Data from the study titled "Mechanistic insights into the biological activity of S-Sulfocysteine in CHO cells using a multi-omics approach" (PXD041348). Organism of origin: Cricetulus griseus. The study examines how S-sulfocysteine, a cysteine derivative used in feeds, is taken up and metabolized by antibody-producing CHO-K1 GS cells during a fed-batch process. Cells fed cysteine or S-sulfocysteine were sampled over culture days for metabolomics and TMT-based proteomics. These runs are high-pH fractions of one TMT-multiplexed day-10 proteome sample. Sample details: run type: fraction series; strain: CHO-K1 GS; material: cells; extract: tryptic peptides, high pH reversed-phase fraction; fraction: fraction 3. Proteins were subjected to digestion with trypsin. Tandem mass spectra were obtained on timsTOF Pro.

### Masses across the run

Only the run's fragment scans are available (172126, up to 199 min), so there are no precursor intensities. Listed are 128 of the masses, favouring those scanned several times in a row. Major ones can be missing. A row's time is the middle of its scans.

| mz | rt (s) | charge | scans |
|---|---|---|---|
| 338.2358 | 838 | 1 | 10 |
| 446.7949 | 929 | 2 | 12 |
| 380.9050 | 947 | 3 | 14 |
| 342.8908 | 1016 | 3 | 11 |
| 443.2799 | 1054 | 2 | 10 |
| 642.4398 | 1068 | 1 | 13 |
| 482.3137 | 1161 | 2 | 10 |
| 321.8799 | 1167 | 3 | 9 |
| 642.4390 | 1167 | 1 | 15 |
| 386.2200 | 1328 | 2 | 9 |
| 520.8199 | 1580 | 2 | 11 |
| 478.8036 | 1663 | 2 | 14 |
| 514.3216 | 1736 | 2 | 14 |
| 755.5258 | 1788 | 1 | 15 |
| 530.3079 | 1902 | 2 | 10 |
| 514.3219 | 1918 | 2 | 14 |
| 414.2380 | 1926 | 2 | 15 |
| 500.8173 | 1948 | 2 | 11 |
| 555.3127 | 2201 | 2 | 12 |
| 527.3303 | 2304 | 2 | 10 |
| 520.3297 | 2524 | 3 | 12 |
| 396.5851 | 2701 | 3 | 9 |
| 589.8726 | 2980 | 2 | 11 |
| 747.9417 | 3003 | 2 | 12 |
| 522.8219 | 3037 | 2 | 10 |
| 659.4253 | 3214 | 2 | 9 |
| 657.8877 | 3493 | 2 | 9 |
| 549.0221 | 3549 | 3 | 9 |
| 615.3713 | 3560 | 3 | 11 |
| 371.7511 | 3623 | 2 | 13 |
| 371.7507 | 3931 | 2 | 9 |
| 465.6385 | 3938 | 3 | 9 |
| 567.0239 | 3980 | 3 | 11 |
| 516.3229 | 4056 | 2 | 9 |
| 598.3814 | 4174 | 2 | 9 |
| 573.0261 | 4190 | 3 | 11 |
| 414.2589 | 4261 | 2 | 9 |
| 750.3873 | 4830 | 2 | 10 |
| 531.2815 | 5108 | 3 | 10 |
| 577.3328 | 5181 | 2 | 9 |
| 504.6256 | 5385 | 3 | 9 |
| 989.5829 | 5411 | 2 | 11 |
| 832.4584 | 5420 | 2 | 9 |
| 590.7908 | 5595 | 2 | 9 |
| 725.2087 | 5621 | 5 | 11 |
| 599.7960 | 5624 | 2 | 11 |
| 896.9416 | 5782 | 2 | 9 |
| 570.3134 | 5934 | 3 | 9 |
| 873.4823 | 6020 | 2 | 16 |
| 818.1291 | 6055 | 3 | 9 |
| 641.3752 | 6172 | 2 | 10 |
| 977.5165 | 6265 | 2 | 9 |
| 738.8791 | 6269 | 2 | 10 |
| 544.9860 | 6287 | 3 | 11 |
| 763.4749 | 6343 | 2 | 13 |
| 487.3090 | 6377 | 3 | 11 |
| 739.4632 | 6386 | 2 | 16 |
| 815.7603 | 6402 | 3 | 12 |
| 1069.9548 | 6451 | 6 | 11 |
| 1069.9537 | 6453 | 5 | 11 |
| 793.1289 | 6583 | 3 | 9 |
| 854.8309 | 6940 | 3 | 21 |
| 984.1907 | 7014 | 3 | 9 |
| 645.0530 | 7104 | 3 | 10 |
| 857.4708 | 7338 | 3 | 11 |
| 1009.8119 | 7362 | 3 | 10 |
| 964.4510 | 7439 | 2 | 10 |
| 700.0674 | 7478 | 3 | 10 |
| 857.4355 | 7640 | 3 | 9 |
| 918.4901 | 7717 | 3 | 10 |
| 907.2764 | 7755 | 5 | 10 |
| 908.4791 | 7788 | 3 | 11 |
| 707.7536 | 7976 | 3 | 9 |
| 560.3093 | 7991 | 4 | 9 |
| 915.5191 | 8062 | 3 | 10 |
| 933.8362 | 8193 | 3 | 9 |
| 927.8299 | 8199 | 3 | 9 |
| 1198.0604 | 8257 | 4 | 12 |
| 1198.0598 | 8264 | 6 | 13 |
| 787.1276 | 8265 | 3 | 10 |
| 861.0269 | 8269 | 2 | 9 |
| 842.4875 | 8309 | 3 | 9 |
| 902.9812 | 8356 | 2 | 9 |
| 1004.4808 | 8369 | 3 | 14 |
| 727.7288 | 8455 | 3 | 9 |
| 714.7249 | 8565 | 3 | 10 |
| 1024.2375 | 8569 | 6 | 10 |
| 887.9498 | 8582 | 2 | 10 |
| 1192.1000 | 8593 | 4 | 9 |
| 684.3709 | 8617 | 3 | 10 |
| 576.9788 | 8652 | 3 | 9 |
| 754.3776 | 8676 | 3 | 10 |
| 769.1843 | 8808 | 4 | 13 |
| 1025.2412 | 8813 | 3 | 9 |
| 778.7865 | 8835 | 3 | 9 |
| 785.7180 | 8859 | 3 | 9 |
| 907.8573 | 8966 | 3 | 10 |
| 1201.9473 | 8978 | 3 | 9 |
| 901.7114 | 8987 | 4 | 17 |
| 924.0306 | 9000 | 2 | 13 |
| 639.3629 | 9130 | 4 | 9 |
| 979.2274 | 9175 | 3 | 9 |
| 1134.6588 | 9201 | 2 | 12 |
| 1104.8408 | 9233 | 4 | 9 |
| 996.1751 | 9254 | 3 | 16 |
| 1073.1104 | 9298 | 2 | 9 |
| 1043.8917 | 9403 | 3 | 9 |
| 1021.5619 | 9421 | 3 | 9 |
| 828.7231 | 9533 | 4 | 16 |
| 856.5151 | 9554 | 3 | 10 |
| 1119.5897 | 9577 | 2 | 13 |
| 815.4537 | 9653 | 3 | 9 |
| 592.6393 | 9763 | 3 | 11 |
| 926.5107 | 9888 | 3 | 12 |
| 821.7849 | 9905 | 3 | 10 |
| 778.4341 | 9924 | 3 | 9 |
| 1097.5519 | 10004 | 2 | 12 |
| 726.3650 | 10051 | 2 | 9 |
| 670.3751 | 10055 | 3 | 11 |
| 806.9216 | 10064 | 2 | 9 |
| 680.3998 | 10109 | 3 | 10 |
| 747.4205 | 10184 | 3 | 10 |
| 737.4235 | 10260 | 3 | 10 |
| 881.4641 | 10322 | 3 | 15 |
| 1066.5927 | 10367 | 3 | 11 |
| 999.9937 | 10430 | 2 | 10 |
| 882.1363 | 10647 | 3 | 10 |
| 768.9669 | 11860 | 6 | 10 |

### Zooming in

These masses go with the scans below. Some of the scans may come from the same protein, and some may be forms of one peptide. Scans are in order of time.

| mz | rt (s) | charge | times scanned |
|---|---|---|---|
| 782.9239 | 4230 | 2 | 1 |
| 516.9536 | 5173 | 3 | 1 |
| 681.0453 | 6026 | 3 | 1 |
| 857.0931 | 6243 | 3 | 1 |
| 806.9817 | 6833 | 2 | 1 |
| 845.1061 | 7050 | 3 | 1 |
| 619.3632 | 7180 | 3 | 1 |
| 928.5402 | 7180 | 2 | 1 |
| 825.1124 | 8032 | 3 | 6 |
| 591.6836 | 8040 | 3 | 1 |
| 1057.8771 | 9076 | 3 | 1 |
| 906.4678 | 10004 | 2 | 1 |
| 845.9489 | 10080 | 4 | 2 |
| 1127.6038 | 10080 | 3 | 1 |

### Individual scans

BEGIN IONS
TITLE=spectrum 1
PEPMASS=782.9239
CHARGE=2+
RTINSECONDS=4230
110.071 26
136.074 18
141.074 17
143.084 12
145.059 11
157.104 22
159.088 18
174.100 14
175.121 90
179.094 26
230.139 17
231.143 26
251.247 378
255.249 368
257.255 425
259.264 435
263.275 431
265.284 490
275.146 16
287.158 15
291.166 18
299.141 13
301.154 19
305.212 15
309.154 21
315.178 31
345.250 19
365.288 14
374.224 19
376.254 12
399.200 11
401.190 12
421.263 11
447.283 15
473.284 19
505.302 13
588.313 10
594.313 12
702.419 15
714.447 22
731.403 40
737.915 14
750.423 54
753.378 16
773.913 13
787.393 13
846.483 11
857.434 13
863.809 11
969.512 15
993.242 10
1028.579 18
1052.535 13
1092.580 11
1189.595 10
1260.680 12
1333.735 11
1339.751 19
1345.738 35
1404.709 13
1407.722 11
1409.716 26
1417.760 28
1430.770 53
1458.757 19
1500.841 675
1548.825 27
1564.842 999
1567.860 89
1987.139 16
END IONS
Proposed peptide: (tmtpro)-AAM(ox)LAAQDVAQR
ID confidence: tentative, 55%
Other candidates: something unlisted - tentative, 45%
Annotation: 175.121 (y1); 376.254 (b1); 447.283 (b2); 473.284 (y4); 588.313 (y5); 594.313 (b3); 714.447 (b5-CH4SO); 773.913 (precursor-H2O(2+)); 787.393 (y7); 1092.580 (b8); 1189.595 (y11); 1564.842 (precursor)

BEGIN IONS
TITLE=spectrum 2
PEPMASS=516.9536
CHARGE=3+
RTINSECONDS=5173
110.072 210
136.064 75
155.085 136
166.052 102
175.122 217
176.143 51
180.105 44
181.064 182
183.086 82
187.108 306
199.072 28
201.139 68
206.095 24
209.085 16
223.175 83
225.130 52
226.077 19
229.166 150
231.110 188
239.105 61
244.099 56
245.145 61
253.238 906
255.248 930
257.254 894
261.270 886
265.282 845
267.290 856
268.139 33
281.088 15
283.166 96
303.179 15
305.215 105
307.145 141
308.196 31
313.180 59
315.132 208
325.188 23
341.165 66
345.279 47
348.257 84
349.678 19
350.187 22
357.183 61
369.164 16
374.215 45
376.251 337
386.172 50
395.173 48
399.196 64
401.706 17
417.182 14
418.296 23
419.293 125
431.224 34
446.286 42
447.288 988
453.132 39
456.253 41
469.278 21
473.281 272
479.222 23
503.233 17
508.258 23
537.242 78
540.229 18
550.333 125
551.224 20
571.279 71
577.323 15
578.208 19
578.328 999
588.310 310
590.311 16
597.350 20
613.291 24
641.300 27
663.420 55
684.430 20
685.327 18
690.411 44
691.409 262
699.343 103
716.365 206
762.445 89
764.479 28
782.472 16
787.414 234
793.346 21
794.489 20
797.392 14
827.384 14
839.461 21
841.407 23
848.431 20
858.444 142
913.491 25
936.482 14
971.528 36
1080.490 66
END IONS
Proposed peptide: (tmtpro)-AAMLAAQDVAQR
ID confidence: firm, 99%
Other candidates: -
Annotation: 175.122 (y1); 303.179 (y2); 305.215 (intact tag); 315.132 (int AQD); 348.257 (a1); 349.678 (y6-H2O(2+)); 357.183 (y3-NH3); 374.215 (y3); 376.251 (b1); 419.293 (a2); 447.288 (b2); 456.253 (y4-NH3); 473.281 (y4); 550.333 (a3); 571.279 (y5-NH3); 578.328 (b3); 588.310 (y5); 663.420 (a4); 691.409 (b4); 699.343 (y6-NH3); 716.365 (y6); 762.445 (b5); 787.414 (y7); 841.407 (y8-NH3); 858.444 (y8); 971.528 (y9)

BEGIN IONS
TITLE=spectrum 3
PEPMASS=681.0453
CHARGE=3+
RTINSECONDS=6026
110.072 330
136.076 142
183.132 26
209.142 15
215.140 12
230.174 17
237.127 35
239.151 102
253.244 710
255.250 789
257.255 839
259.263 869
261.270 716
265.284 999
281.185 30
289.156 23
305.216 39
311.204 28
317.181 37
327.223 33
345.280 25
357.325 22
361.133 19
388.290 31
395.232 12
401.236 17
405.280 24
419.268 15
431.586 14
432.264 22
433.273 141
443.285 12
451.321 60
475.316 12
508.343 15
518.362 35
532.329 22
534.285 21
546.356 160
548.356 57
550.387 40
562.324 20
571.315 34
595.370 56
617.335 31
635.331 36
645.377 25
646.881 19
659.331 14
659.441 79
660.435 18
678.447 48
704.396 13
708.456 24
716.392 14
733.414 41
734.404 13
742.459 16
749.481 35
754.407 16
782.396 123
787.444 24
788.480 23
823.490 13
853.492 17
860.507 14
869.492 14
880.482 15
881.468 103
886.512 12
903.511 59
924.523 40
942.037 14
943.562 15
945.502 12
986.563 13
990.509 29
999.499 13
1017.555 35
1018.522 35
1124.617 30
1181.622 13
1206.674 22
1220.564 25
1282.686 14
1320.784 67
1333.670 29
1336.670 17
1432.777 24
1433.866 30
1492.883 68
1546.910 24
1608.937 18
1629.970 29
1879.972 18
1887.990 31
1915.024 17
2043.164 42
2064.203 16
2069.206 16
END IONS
Proposed peptide: (tmtpro)-NDTFVHVTDLSGK(tmtpro)
ID confidence: good, 90%
Other candidates: -
Annotation: 110.072 (imm. H); 305.216 (intact tag); 451.321 (y1); 508.343 (y2); 534.285 (b2); 595.370 (y3); 635.331 (b3); 708.456 (y4); 754.407 (a4); 782.396 (b4); 823.490 (y5); 881.468 (b5); 924.523 (y6); 1018.522 (b6); 1333.670 (b9)

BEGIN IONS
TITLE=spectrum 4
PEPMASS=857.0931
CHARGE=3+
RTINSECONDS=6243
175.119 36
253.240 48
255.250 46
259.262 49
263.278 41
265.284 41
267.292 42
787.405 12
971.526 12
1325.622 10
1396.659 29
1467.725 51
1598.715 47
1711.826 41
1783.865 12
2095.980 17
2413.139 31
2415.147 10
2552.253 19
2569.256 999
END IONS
Relative to scan 2, this peptide measures about 1020.42 Da heavier. Shared peaks include that scan's y1, y7 and y9. Moved by the same mass: that scan's b1 to 1396.659 (b10 here), b2 to 1467.725 (b11 here), b3 to 1598.715 (b12 here), b4 to 1711.826 (b13 here).
Proposed peptide: (tmtpro)-ADRDESSPYAAMLAAQDVAQR
ID confidence: good, 90%
Other candidates: -
Annotation: 175.119 (y1); 787.405 (y7); 971.526 (y9); 1325.622 (b9); 1396.659 (b10); 1467.725 (b11); 1598.715 (b12); 1711.826 (b13); 2569.256 (precursor)

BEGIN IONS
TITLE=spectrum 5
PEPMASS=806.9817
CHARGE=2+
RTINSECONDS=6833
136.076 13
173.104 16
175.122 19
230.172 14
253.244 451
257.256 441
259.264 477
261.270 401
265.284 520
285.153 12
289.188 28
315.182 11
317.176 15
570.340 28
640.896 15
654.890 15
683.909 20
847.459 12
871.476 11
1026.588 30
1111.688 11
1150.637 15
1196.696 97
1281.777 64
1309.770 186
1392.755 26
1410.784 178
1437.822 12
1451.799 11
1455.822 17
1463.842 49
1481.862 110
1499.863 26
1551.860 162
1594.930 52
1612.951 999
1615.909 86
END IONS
Proposed peptide: (tmtpro)-C(cam)K(tmtpro)ELGITAL
ID confidence: fair, 75%
Other candidates: something unlisted - speculative, 25%
Annotation: 570.340 (b4(2+)); 1026.588 (b3); 1196.696 (b5); 1281.777 (a6); 1309.770 (b6); 1463.842 (b8-H2O); 1481.862 (b8); 1612.951 (precursor)

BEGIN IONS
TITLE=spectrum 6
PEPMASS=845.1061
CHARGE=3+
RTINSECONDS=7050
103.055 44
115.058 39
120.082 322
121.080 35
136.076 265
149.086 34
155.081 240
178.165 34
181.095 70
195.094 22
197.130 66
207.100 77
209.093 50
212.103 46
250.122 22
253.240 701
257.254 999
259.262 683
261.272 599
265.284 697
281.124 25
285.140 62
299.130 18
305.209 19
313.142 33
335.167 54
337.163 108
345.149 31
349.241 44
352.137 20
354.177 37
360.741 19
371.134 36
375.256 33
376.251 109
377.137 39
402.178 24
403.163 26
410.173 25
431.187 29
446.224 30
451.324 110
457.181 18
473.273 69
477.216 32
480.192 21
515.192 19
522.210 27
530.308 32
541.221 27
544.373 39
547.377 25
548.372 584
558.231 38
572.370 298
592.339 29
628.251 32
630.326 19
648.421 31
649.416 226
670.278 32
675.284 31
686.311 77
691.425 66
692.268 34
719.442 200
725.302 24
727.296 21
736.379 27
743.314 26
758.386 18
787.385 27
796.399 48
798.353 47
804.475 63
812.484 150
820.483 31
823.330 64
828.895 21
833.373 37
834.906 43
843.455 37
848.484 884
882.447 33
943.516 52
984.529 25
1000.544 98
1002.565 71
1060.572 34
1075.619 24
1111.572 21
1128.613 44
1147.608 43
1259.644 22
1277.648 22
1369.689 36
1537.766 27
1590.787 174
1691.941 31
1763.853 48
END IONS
Proposed peptide: (tmtpro)-APVFEPGGSMQQGMYTPK(tmtpro)
ID confidence: firm, 99%
Other candidates: -
Annotation: 120.082 (imm. F); 136.076 (imm. Y); 212.103 (int PGG); 376.251 (b1); 451.324 (y1); 480.192 (int QGMY); 544.373 (a3); 548.372 (y2); 558.231 (int PGGSMQ); 572.370 (b3); 649.416 (y3); 719.442 (b4); 812.484 (y4); 820.483 (a5); 834.906 (y13-NH3(2+)); 848.484 (b5); 943.516 (y5); 1000.544 (y6); 1002.565 (b7); 1111.572 (y7-NH3); 1128.613 (y7); 1259.644 (b10-H2O); 1277.648 (b10); 1369.689 (y9-H2O); 1590.787 (b13)

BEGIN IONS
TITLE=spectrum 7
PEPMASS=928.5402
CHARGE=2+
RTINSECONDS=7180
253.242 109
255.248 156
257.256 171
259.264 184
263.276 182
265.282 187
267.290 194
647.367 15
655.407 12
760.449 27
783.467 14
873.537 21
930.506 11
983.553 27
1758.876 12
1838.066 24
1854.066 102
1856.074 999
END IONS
Proposed peptide: (tmtpro)-ENVLIAEGAGFK(tmtpro)
ID confidence: good, 90%
Other candidates: -
Annotation: 647.367 (b3); 655.407 (y3); 760.449 (b4); 783.467 (y5); 873.537 (b5); 983.553 (y7); 1856.074 (precursor)

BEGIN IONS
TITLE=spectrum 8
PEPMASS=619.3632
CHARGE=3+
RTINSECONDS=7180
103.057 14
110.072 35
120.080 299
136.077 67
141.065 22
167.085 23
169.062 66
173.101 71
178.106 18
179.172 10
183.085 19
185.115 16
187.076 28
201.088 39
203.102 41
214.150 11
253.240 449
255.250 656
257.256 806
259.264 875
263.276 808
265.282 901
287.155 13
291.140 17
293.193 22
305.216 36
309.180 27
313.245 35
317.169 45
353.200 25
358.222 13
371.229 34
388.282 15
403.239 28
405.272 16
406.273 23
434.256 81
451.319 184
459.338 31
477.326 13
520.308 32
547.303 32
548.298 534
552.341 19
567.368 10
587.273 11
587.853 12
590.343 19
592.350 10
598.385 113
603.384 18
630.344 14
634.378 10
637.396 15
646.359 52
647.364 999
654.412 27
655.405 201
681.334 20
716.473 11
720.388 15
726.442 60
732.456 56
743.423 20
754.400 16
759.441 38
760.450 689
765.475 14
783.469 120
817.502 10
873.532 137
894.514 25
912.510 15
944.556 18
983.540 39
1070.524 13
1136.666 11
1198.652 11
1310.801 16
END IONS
The same neutral mass as scan 7, at another charge and at about the same time. The peaks in common include scan 7's b3, b4, b5, y3, y5 and y7.
Proposed peptide: (tmtpro)-ENVLIAEGAGFK(tmtpro)
ID confidence: firm, 99%
Other candidates: -
Annotation: 120.080 (imm. F); 434.256 (b1); 451.319 (y1); 520.308 (a2); 548.298 (b2); 598.385 (y2); 630.344 (b3-NH3); 637.396 (y3-H2O); 647.364 (b3); 655.405 (y3); 726.442 (y4); 732.456 (a4); 743.423 (b4-NH3); 760.450 (b4); 783.469 (y5); 873.532 (b5); 912.510 (y6); 944.556 (b6); 983.540 (y7)

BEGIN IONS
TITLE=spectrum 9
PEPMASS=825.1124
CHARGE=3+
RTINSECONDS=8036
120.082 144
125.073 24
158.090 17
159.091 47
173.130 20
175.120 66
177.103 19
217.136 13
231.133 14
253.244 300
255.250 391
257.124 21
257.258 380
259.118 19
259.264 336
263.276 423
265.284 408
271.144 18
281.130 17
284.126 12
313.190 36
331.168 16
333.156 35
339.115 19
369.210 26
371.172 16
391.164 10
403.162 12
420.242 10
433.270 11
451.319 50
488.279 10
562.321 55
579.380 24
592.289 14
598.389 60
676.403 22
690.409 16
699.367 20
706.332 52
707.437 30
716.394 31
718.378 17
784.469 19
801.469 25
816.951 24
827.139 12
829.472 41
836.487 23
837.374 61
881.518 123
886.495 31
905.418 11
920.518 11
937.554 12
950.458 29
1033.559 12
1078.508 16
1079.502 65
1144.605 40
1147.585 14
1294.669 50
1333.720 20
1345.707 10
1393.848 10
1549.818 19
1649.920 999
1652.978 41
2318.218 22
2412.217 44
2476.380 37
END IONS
Proposed peptide: (tmtpro)-QEPGLGFNFELTEQQK(tmtpro)
ID confidence: good, 90%
Other candidates: -
Annotation: 120.082 (imm. F); 433.270 (b1); 451.319 (y1); 562.321 (b2); 579.380 (y2); 690.409 (y3-NH3); 699.367 (b4-NH3); 707.437 (y3); 716.394 (b4); 829.472 (b5); 836.487 (y4); 886.495 (b6); 920.518 (y5-NH3); 1033.559 (b7); 1147.585 (b8); 1294.669 (b9)

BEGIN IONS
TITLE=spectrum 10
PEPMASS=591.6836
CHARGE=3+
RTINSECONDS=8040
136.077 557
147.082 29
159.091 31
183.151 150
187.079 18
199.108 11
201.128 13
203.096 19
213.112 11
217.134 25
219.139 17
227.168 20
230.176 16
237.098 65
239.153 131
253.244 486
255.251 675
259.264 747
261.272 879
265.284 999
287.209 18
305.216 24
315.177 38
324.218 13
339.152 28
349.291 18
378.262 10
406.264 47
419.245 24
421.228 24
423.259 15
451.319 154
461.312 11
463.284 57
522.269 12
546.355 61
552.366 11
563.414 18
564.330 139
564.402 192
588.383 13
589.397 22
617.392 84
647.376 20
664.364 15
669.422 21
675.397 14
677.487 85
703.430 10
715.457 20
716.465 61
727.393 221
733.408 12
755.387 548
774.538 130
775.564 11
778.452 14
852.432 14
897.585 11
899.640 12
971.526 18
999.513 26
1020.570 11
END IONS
Proposed peptide: (tmtpro)-TGEYPFPLIK(tmtpro)
ID confidence: firm, 99%
Other candidates: -
Annotation: 136.077 (imm. Y); 305.216 (intact tag); 378.262 (a1); 406.264 (b1); 451.319 (y1); 461.312 (y5(2+)); 463.284 (b2); 564.330 (a3); 564.402 (y2); 647.376 (y8-NH3(2+)); 675.397 (y9-H2O(2+)); 677.487 (y3); 727.393 (a4); 755.387 (b4); 774.538 (y4); 852.432 (b5); 999.513 (b6)

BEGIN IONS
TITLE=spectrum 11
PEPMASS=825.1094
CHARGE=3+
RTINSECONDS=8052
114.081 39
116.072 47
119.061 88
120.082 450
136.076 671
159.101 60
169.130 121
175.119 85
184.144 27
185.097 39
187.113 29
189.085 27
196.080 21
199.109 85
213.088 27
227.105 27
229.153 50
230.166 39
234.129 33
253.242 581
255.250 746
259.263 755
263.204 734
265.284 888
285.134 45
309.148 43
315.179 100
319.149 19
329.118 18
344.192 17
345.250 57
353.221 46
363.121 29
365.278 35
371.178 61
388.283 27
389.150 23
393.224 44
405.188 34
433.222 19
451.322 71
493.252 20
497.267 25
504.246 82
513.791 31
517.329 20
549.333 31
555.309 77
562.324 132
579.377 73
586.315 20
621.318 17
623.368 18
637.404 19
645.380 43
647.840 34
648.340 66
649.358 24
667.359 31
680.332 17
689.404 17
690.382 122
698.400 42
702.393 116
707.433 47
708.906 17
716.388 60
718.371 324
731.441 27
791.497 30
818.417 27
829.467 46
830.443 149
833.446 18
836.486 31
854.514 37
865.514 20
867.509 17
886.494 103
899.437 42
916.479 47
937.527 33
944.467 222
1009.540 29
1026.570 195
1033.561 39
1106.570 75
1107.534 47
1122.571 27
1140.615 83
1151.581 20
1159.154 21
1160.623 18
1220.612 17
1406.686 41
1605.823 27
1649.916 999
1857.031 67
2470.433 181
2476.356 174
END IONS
Same precursor as scan 9 and at about the same time. Recurring here: scan 9's b4, b5, b6, b7, y1, y2, y3 and y4.
Proposed peptide: (tmtpro)-QEPGLGFNFELTEQQK(tmtpro)
ID confidence: good, 90%
Other candidates: -
Annotation: 120.082 (imm. F); 451.322 (y1); 562.324 (b2); 579.377 (y2); 707.433 (y3); 716.388 (b4); 829.467 (b5); 836.486 (y4); 886.494 (b6); 937.527 (y5); 1033.561 (b7); 1406.686 (b10-NH3)

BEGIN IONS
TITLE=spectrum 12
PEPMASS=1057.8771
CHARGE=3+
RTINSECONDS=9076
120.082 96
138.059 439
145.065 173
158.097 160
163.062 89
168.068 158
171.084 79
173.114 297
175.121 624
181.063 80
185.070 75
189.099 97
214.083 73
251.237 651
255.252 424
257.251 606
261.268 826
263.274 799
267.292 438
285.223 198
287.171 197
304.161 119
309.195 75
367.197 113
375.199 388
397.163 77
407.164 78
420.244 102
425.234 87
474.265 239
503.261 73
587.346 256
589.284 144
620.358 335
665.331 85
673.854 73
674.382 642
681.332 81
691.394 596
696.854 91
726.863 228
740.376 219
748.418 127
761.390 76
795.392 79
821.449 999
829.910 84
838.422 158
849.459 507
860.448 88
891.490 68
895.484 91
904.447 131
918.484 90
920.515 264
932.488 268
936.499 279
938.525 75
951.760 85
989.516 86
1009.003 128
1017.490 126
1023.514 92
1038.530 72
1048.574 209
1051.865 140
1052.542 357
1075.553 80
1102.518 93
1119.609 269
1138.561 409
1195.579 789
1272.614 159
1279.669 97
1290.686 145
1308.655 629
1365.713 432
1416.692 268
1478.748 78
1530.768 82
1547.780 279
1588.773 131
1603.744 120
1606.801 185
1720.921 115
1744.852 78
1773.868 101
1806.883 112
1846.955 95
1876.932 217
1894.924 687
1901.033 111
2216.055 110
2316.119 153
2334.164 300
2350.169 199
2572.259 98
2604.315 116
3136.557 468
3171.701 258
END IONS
Proposed peptide: (tmtpro)-DSLAGTSSDGLGSLQNSGTAQVFSLVAER
ID confidence: firm, 99%
Other candidates: -
Annotation: 120.082 (imm. F); 175.121 (y1); 304.161 (y2); 375.199 (y3); 420.244 (b1); 474.265 (y4); 587.346 (y5); 620.358 (b3); 673.854 (y13-H2O(2+)); 674.382 (y6); 691.394 (b4); 748.418 (b5); 795.392 (y15-NH3(2+)); 821.449 (y7); 849.459 (b6); 860.448 (y16(2+)); 918.484 (b7-H2O); 920.515 (y8); 932.488 (y18(2+)); 936.499 (b7); 1009.003 (y20-NH3(2+)); 1023.514 (b8); 1048.574 (y9); 1051.865 (precursor-H2O(3+)); 1119.609 (y10); 1138.561 (b9); 1195.579 (b10); 1308.655 (b11); 1478.748 (y14); 1547.780 (b14-H2O); 1606.801 (y15); 1846.955 (y18-NH3); 1876.932 (b17-H2O); 1894.924 (b17); 2334.164 (b22-NH3)

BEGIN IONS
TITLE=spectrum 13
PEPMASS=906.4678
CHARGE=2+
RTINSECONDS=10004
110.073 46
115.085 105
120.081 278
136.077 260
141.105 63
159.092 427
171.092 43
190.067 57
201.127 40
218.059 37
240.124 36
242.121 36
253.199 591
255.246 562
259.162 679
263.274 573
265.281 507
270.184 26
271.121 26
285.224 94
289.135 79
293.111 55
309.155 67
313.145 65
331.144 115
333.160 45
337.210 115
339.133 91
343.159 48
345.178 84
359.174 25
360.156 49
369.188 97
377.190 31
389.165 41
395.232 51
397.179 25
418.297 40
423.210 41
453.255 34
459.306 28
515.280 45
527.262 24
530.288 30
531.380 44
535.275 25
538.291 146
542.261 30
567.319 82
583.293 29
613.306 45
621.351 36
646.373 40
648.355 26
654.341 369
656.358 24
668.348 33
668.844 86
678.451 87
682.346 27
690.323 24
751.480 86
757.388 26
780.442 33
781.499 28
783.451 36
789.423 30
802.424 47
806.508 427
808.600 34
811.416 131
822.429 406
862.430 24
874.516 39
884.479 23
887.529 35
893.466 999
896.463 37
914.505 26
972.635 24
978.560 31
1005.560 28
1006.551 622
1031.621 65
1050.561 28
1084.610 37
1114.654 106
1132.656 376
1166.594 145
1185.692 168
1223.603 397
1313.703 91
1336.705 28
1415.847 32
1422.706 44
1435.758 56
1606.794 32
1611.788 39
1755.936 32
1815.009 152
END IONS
Proposed peptide: (tmtpro)-AYDPAALC(cam)GLVWTA
ID confidence: firm, 99%
Other candidates: -
Annotation: 136.077 (imm. Y); 159.092 (imm. W); 331.144 (int LC(cam)G); 359.174 (y3-H2O); 654.341 (b3); 822.429 (b5); 893.466 (b6); 978.560 (a7); 1006.551 (b7); 1166.594 (b8); 1223.603 (b9); 1435.758 (b11)

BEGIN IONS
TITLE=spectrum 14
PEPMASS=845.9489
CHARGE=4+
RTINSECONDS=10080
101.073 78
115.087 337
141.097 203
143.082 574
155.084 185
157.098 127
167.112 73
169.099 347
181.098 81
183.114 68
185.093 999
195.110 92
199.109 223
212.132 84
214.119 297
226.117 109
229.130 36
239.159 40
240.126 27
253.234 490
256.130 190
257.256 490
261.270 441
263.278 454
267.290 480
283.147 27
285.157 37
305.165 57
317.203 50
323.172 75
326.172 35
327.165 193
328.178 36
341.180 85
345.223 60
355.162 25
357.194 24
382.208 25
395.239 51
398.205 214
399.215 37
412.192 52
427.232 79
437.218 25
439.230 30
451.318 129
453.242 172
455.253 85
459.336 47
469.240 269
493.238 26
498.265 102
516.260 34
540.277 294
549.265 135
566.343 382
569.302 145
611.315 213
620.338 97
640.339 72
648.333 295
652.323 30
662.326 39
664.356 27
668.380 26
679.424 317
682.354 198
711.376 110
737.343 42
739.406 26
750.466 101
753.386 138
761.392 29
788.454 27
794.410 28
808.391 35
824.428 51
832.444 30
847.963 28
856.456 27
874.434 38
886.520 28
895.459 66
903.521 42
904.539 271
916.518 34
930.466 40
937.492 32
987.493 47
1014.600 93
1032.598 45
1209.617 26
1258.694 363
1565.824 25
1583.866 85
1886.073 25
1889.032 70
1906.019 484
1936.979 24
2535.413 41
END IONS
Proposed peptide: (ac)-AAAAAAAAAAAAAAVGGPQPPQPEVPEQGPALDK(tmtpro)
ID confidence: firm, 99%
Other candidates: -
Annotation: 115.087 (int AA-CO); 143.082 (int AA); 157.098 (a2); 185.093 (b2); 214.119 (int AAA); 226.117 (int PQ); 256.130 (b3); 285.157 (int AAAA); 323.172 (int PQP); 326.172 (int PEV); 327.165 (b4); 355.162 (int QPE); 398.205 (b5); 451.318 (y1); 469.240 (b6); 540.277 (b7); 549.265 (int PPQPE); 566.343 (y2); 611.315 (b8); 648.333 (int PPQPEV); 679.424 (y3); 682.354 (b9); 750.466 (y4); 753.386 (b10); 824.428 (b11); 856.456 (y13(2+)); 886.520 (y6-H2O); 895.459 (b12); 904.539 (y6); 1014.600 (y7-H2O); 1032.598 (y7); 1258.694 (y9); 1583.866 (y12); 1906.019 (y15)

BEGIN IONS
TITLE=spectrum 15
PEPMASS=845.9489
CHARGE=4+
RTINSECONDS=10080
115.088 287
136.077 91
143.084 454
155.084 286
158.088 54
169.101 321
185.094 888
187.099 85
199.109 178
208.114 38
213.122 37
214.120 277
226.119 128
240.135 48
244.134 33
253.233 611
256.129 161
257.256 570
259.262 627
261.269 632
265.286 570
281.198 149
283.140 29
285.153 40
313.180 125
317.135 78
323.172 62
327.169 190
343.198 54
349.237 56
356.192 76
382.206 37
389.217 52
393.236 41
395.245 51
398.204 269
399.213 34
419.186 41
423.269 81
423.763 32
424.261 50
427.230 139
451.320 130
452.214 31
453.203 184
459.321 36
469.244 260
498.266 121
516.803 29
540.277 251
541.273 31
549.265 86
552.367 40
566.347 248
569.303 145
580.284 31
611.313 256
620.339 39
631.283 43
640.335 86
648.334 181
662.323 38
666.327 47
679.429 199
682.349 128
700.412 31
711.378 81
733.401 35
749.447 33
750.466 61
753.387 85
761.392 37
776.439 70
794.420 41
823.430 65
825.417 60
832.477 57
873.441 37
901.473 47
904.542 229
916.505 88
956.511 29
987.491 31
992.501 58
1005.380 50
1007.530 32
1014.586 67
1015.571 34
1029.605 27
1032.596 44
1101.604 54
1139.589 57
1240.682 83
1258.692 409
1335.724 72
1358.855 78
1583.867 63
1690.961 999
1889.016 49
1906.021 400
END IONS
Same precursor as scan 14 and at about the same time. The peaks in common include that scan's y2, y3, y4, y6, y7, y9, y12 and y15.
Proposed peptide: (ac)-AAAAAAAAAAAAAAVGGPQPPQPEVPEQGPALDK(tmtpro)
ID confidence: firm, 99%
Other candidates: -
Annotation: 185.094 (b2); 214.120 (int AAA); 226.119 (int GPA); 256.129 (b3); 283.140 (int GPQ); 285.153 (int AAAA); 323.172 (int PQP); 327.169 (b4); 398.204 (b5); 424.261 (y5(2+)); 451.320 (y1); 452.214 (int PQPE); 469.244 (b6); 516.803 (y7(2+)); 540.277 (b7); 549.265 (int PPQPE); 566.347 (y2); 611.313 (b8); 648.334 (int PPQPEV); 679.429 (y3); 682.349 (b9); 750.466 (y4); 753.387 (b10); 904.542 (y6); 1014.586 (y7-H2O); 1015.571 (y7-NH3); 1032.596 (y7); 1240.682 (y9-H2O); 1258.692 (y9); 1583.867 (y12); 1906.021 (y15)

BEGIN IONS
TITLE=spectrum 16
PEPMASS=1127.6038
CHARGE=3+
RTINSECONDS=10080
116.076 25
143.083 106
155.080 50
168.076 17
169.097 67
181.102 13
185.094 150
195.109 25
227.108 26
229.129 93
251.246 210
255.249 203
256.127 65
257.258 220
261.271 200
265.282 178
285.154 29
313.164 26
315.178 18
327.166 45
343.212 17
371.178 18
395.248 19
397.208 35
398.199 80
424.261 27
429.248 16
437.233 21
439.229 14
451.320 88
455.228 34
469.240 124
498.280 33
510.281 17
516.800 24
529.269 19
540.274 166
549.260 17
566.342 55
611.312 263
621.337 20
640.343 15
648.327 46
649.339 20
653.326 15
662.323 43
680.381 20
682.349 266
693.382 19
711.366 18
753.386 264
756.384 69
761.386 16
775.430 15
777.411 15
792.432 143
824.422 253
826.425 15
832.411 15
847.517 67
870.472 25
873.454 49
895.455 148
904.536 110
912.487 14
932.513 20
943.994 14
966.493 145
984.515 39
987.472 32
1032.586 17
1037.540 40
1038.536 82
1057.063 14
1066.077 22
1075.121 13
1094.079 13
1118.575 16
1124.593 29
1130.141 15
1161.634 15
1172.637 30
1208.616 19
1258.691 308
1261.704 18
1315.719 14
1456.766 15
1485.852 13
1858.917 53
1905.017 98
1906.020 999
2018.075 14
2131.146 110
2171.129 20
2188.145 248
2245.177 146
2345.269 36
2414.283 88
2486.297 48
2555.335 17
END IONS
The same neutral mass as scan 14, at another charge and at about the same time. The peaks in common include scan 14's b11, b12, y1, y2, y6, y7, y9 and y15.
Proposed peptide: (ac)-AAAAAAAAAAAAAAVGGPQPPQPEVPEQGPALDK(tmtpro)
ID confidence: firm, 99%
Other candidates: -
Annotation: 155.080 (int GP); 169.097 (int PA); 185.094 (b2); 256.127 (b3); 285.154 (int AAAA); 327.166 (b4); 397.208 (int PALD); 398.199 (b5); 424.261 (y5(2+)); 451.320 (y1); 469.240 (b6); 516.800 (y7(2+)); 540.274 (b7); 549.260 (int PPQPE); 566.342 (y2); 611.312 (b8); 621.337 (y9-NH3(2+)); 682.349 (b9); 753.386 (b10); 792.432 (y12(2+)); 824.422 (b11); 847.517 (y5); 895.455 (b12); 904.536 (y6); 966.493 (b13); 1032.586 (y7); 1037.540 (b14); 1057.063 (y17-H2O(2+)); 1066.077 (y17(2+)); 1118.575 (b15-H2O); 1161.634 (y8); 1172.637 (y20(2+)); 1258.691 (y9); 1456.766 (y28(2+)); 1906.020 (y15); 2131.146 (y17); 2171.129 (y18-NH3); 2188.145 (y18); 2245.177 (y19); 2486.297 (y22)

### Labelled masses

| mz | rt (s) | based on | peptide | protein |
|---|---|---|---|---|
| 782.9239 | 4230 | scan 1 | (tmtpro)-AAM(ox)LAAQDVAQR (uncertain) | RPS14, if the peptide is right |
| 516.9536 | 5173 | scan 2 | (tmtpro)-AAMLAAQDVAQR | RPS14 |
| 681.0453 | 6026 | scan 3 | (tmtpro)-NDTFVHVTDLSGK(tmtpro) | RPS14 |
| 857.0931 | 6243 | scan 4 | (tmtpro)-ADRDESSPYAAMLAAQDVAQR | RPS14 |
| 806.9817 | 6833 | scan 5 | (tmtpro)-C(cam)K(tmtpro)ELGITAL (uncertain) | RPS14, if the peptide is right |
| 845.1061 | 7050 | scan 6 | (tmtpro)-APVFEPGGSMQQGMYTPK(tmtpro) | E3 ubiquitin-protein ligase (A0A8C2M4M7) |
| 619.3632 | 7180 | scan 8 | (tmtpro)-ENVLIAEGAGFK(tmtpro) | Acadm |
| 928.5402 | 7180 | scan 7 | (tmtpro)-ENVLIAEGAGFK(tmtpro) | Acadm |
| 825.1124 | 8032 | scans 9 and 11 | (tmtpro)-QEPGLGFNFELTEQQK(tmtpro) | Acadm |
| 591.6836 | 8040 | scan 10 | (tmtpro)-TGEYPFPLIK(tmtpro) | Acadm |
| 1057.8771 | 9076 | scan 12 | (tmtpro)-DSLAGTSSDGLGSLQNSGTAQVFSLVAER | E3 ubiquitin-protein ligase (A0A8C2M4M7) |
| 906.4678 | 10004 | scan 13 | (tmtpro)-AYDPAALC(cam)GLVWTA | E3 ubiquitin-protein ligase (A0A8C2M4M7) |
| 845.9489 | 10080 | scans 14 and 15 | (ac)-AAAAAAAAAAAAAAVGGPQPPQPEVPEQGPALDK(tmtpro) | E3 ubiquitin-protein ligase (A0A8C2M4M7) |
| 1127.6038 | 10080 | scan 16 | (ac)-AAAAAAAAAAAAAAVGGPQPPQPEVPEQGPALDK(tmtpro) | E3 ubiquitin-protein ligase (A0A8C2M4M7) |

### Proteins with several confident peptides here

- Scans 2, 3 and 4: 3 peptides of Small ribosomal subunit protein uS11 (RPS14, P62265). These scans cover residues 38-50 and 64-84 of its 151 residues. Scans 1 and 5 may belong here too.
- Scans 6, 12, 13, 14, 15 and 16: 4 peptides of E3 ubiquitin-protein ligase (A0A8C2M4M7). These scans cover residues 2-35, 117-130, 840-857 and 1016-1044 of its 1895 residues.
- Scans 7, 8, 9, 10 and 11: 3 peptides of Medium-chain specific acyl-CoA dehydrogenase, mitochondrial (Acadm, A0A9J7F7Y3). These scans cover residues 34-49, 73-82 and 263-274 of its 424 residues.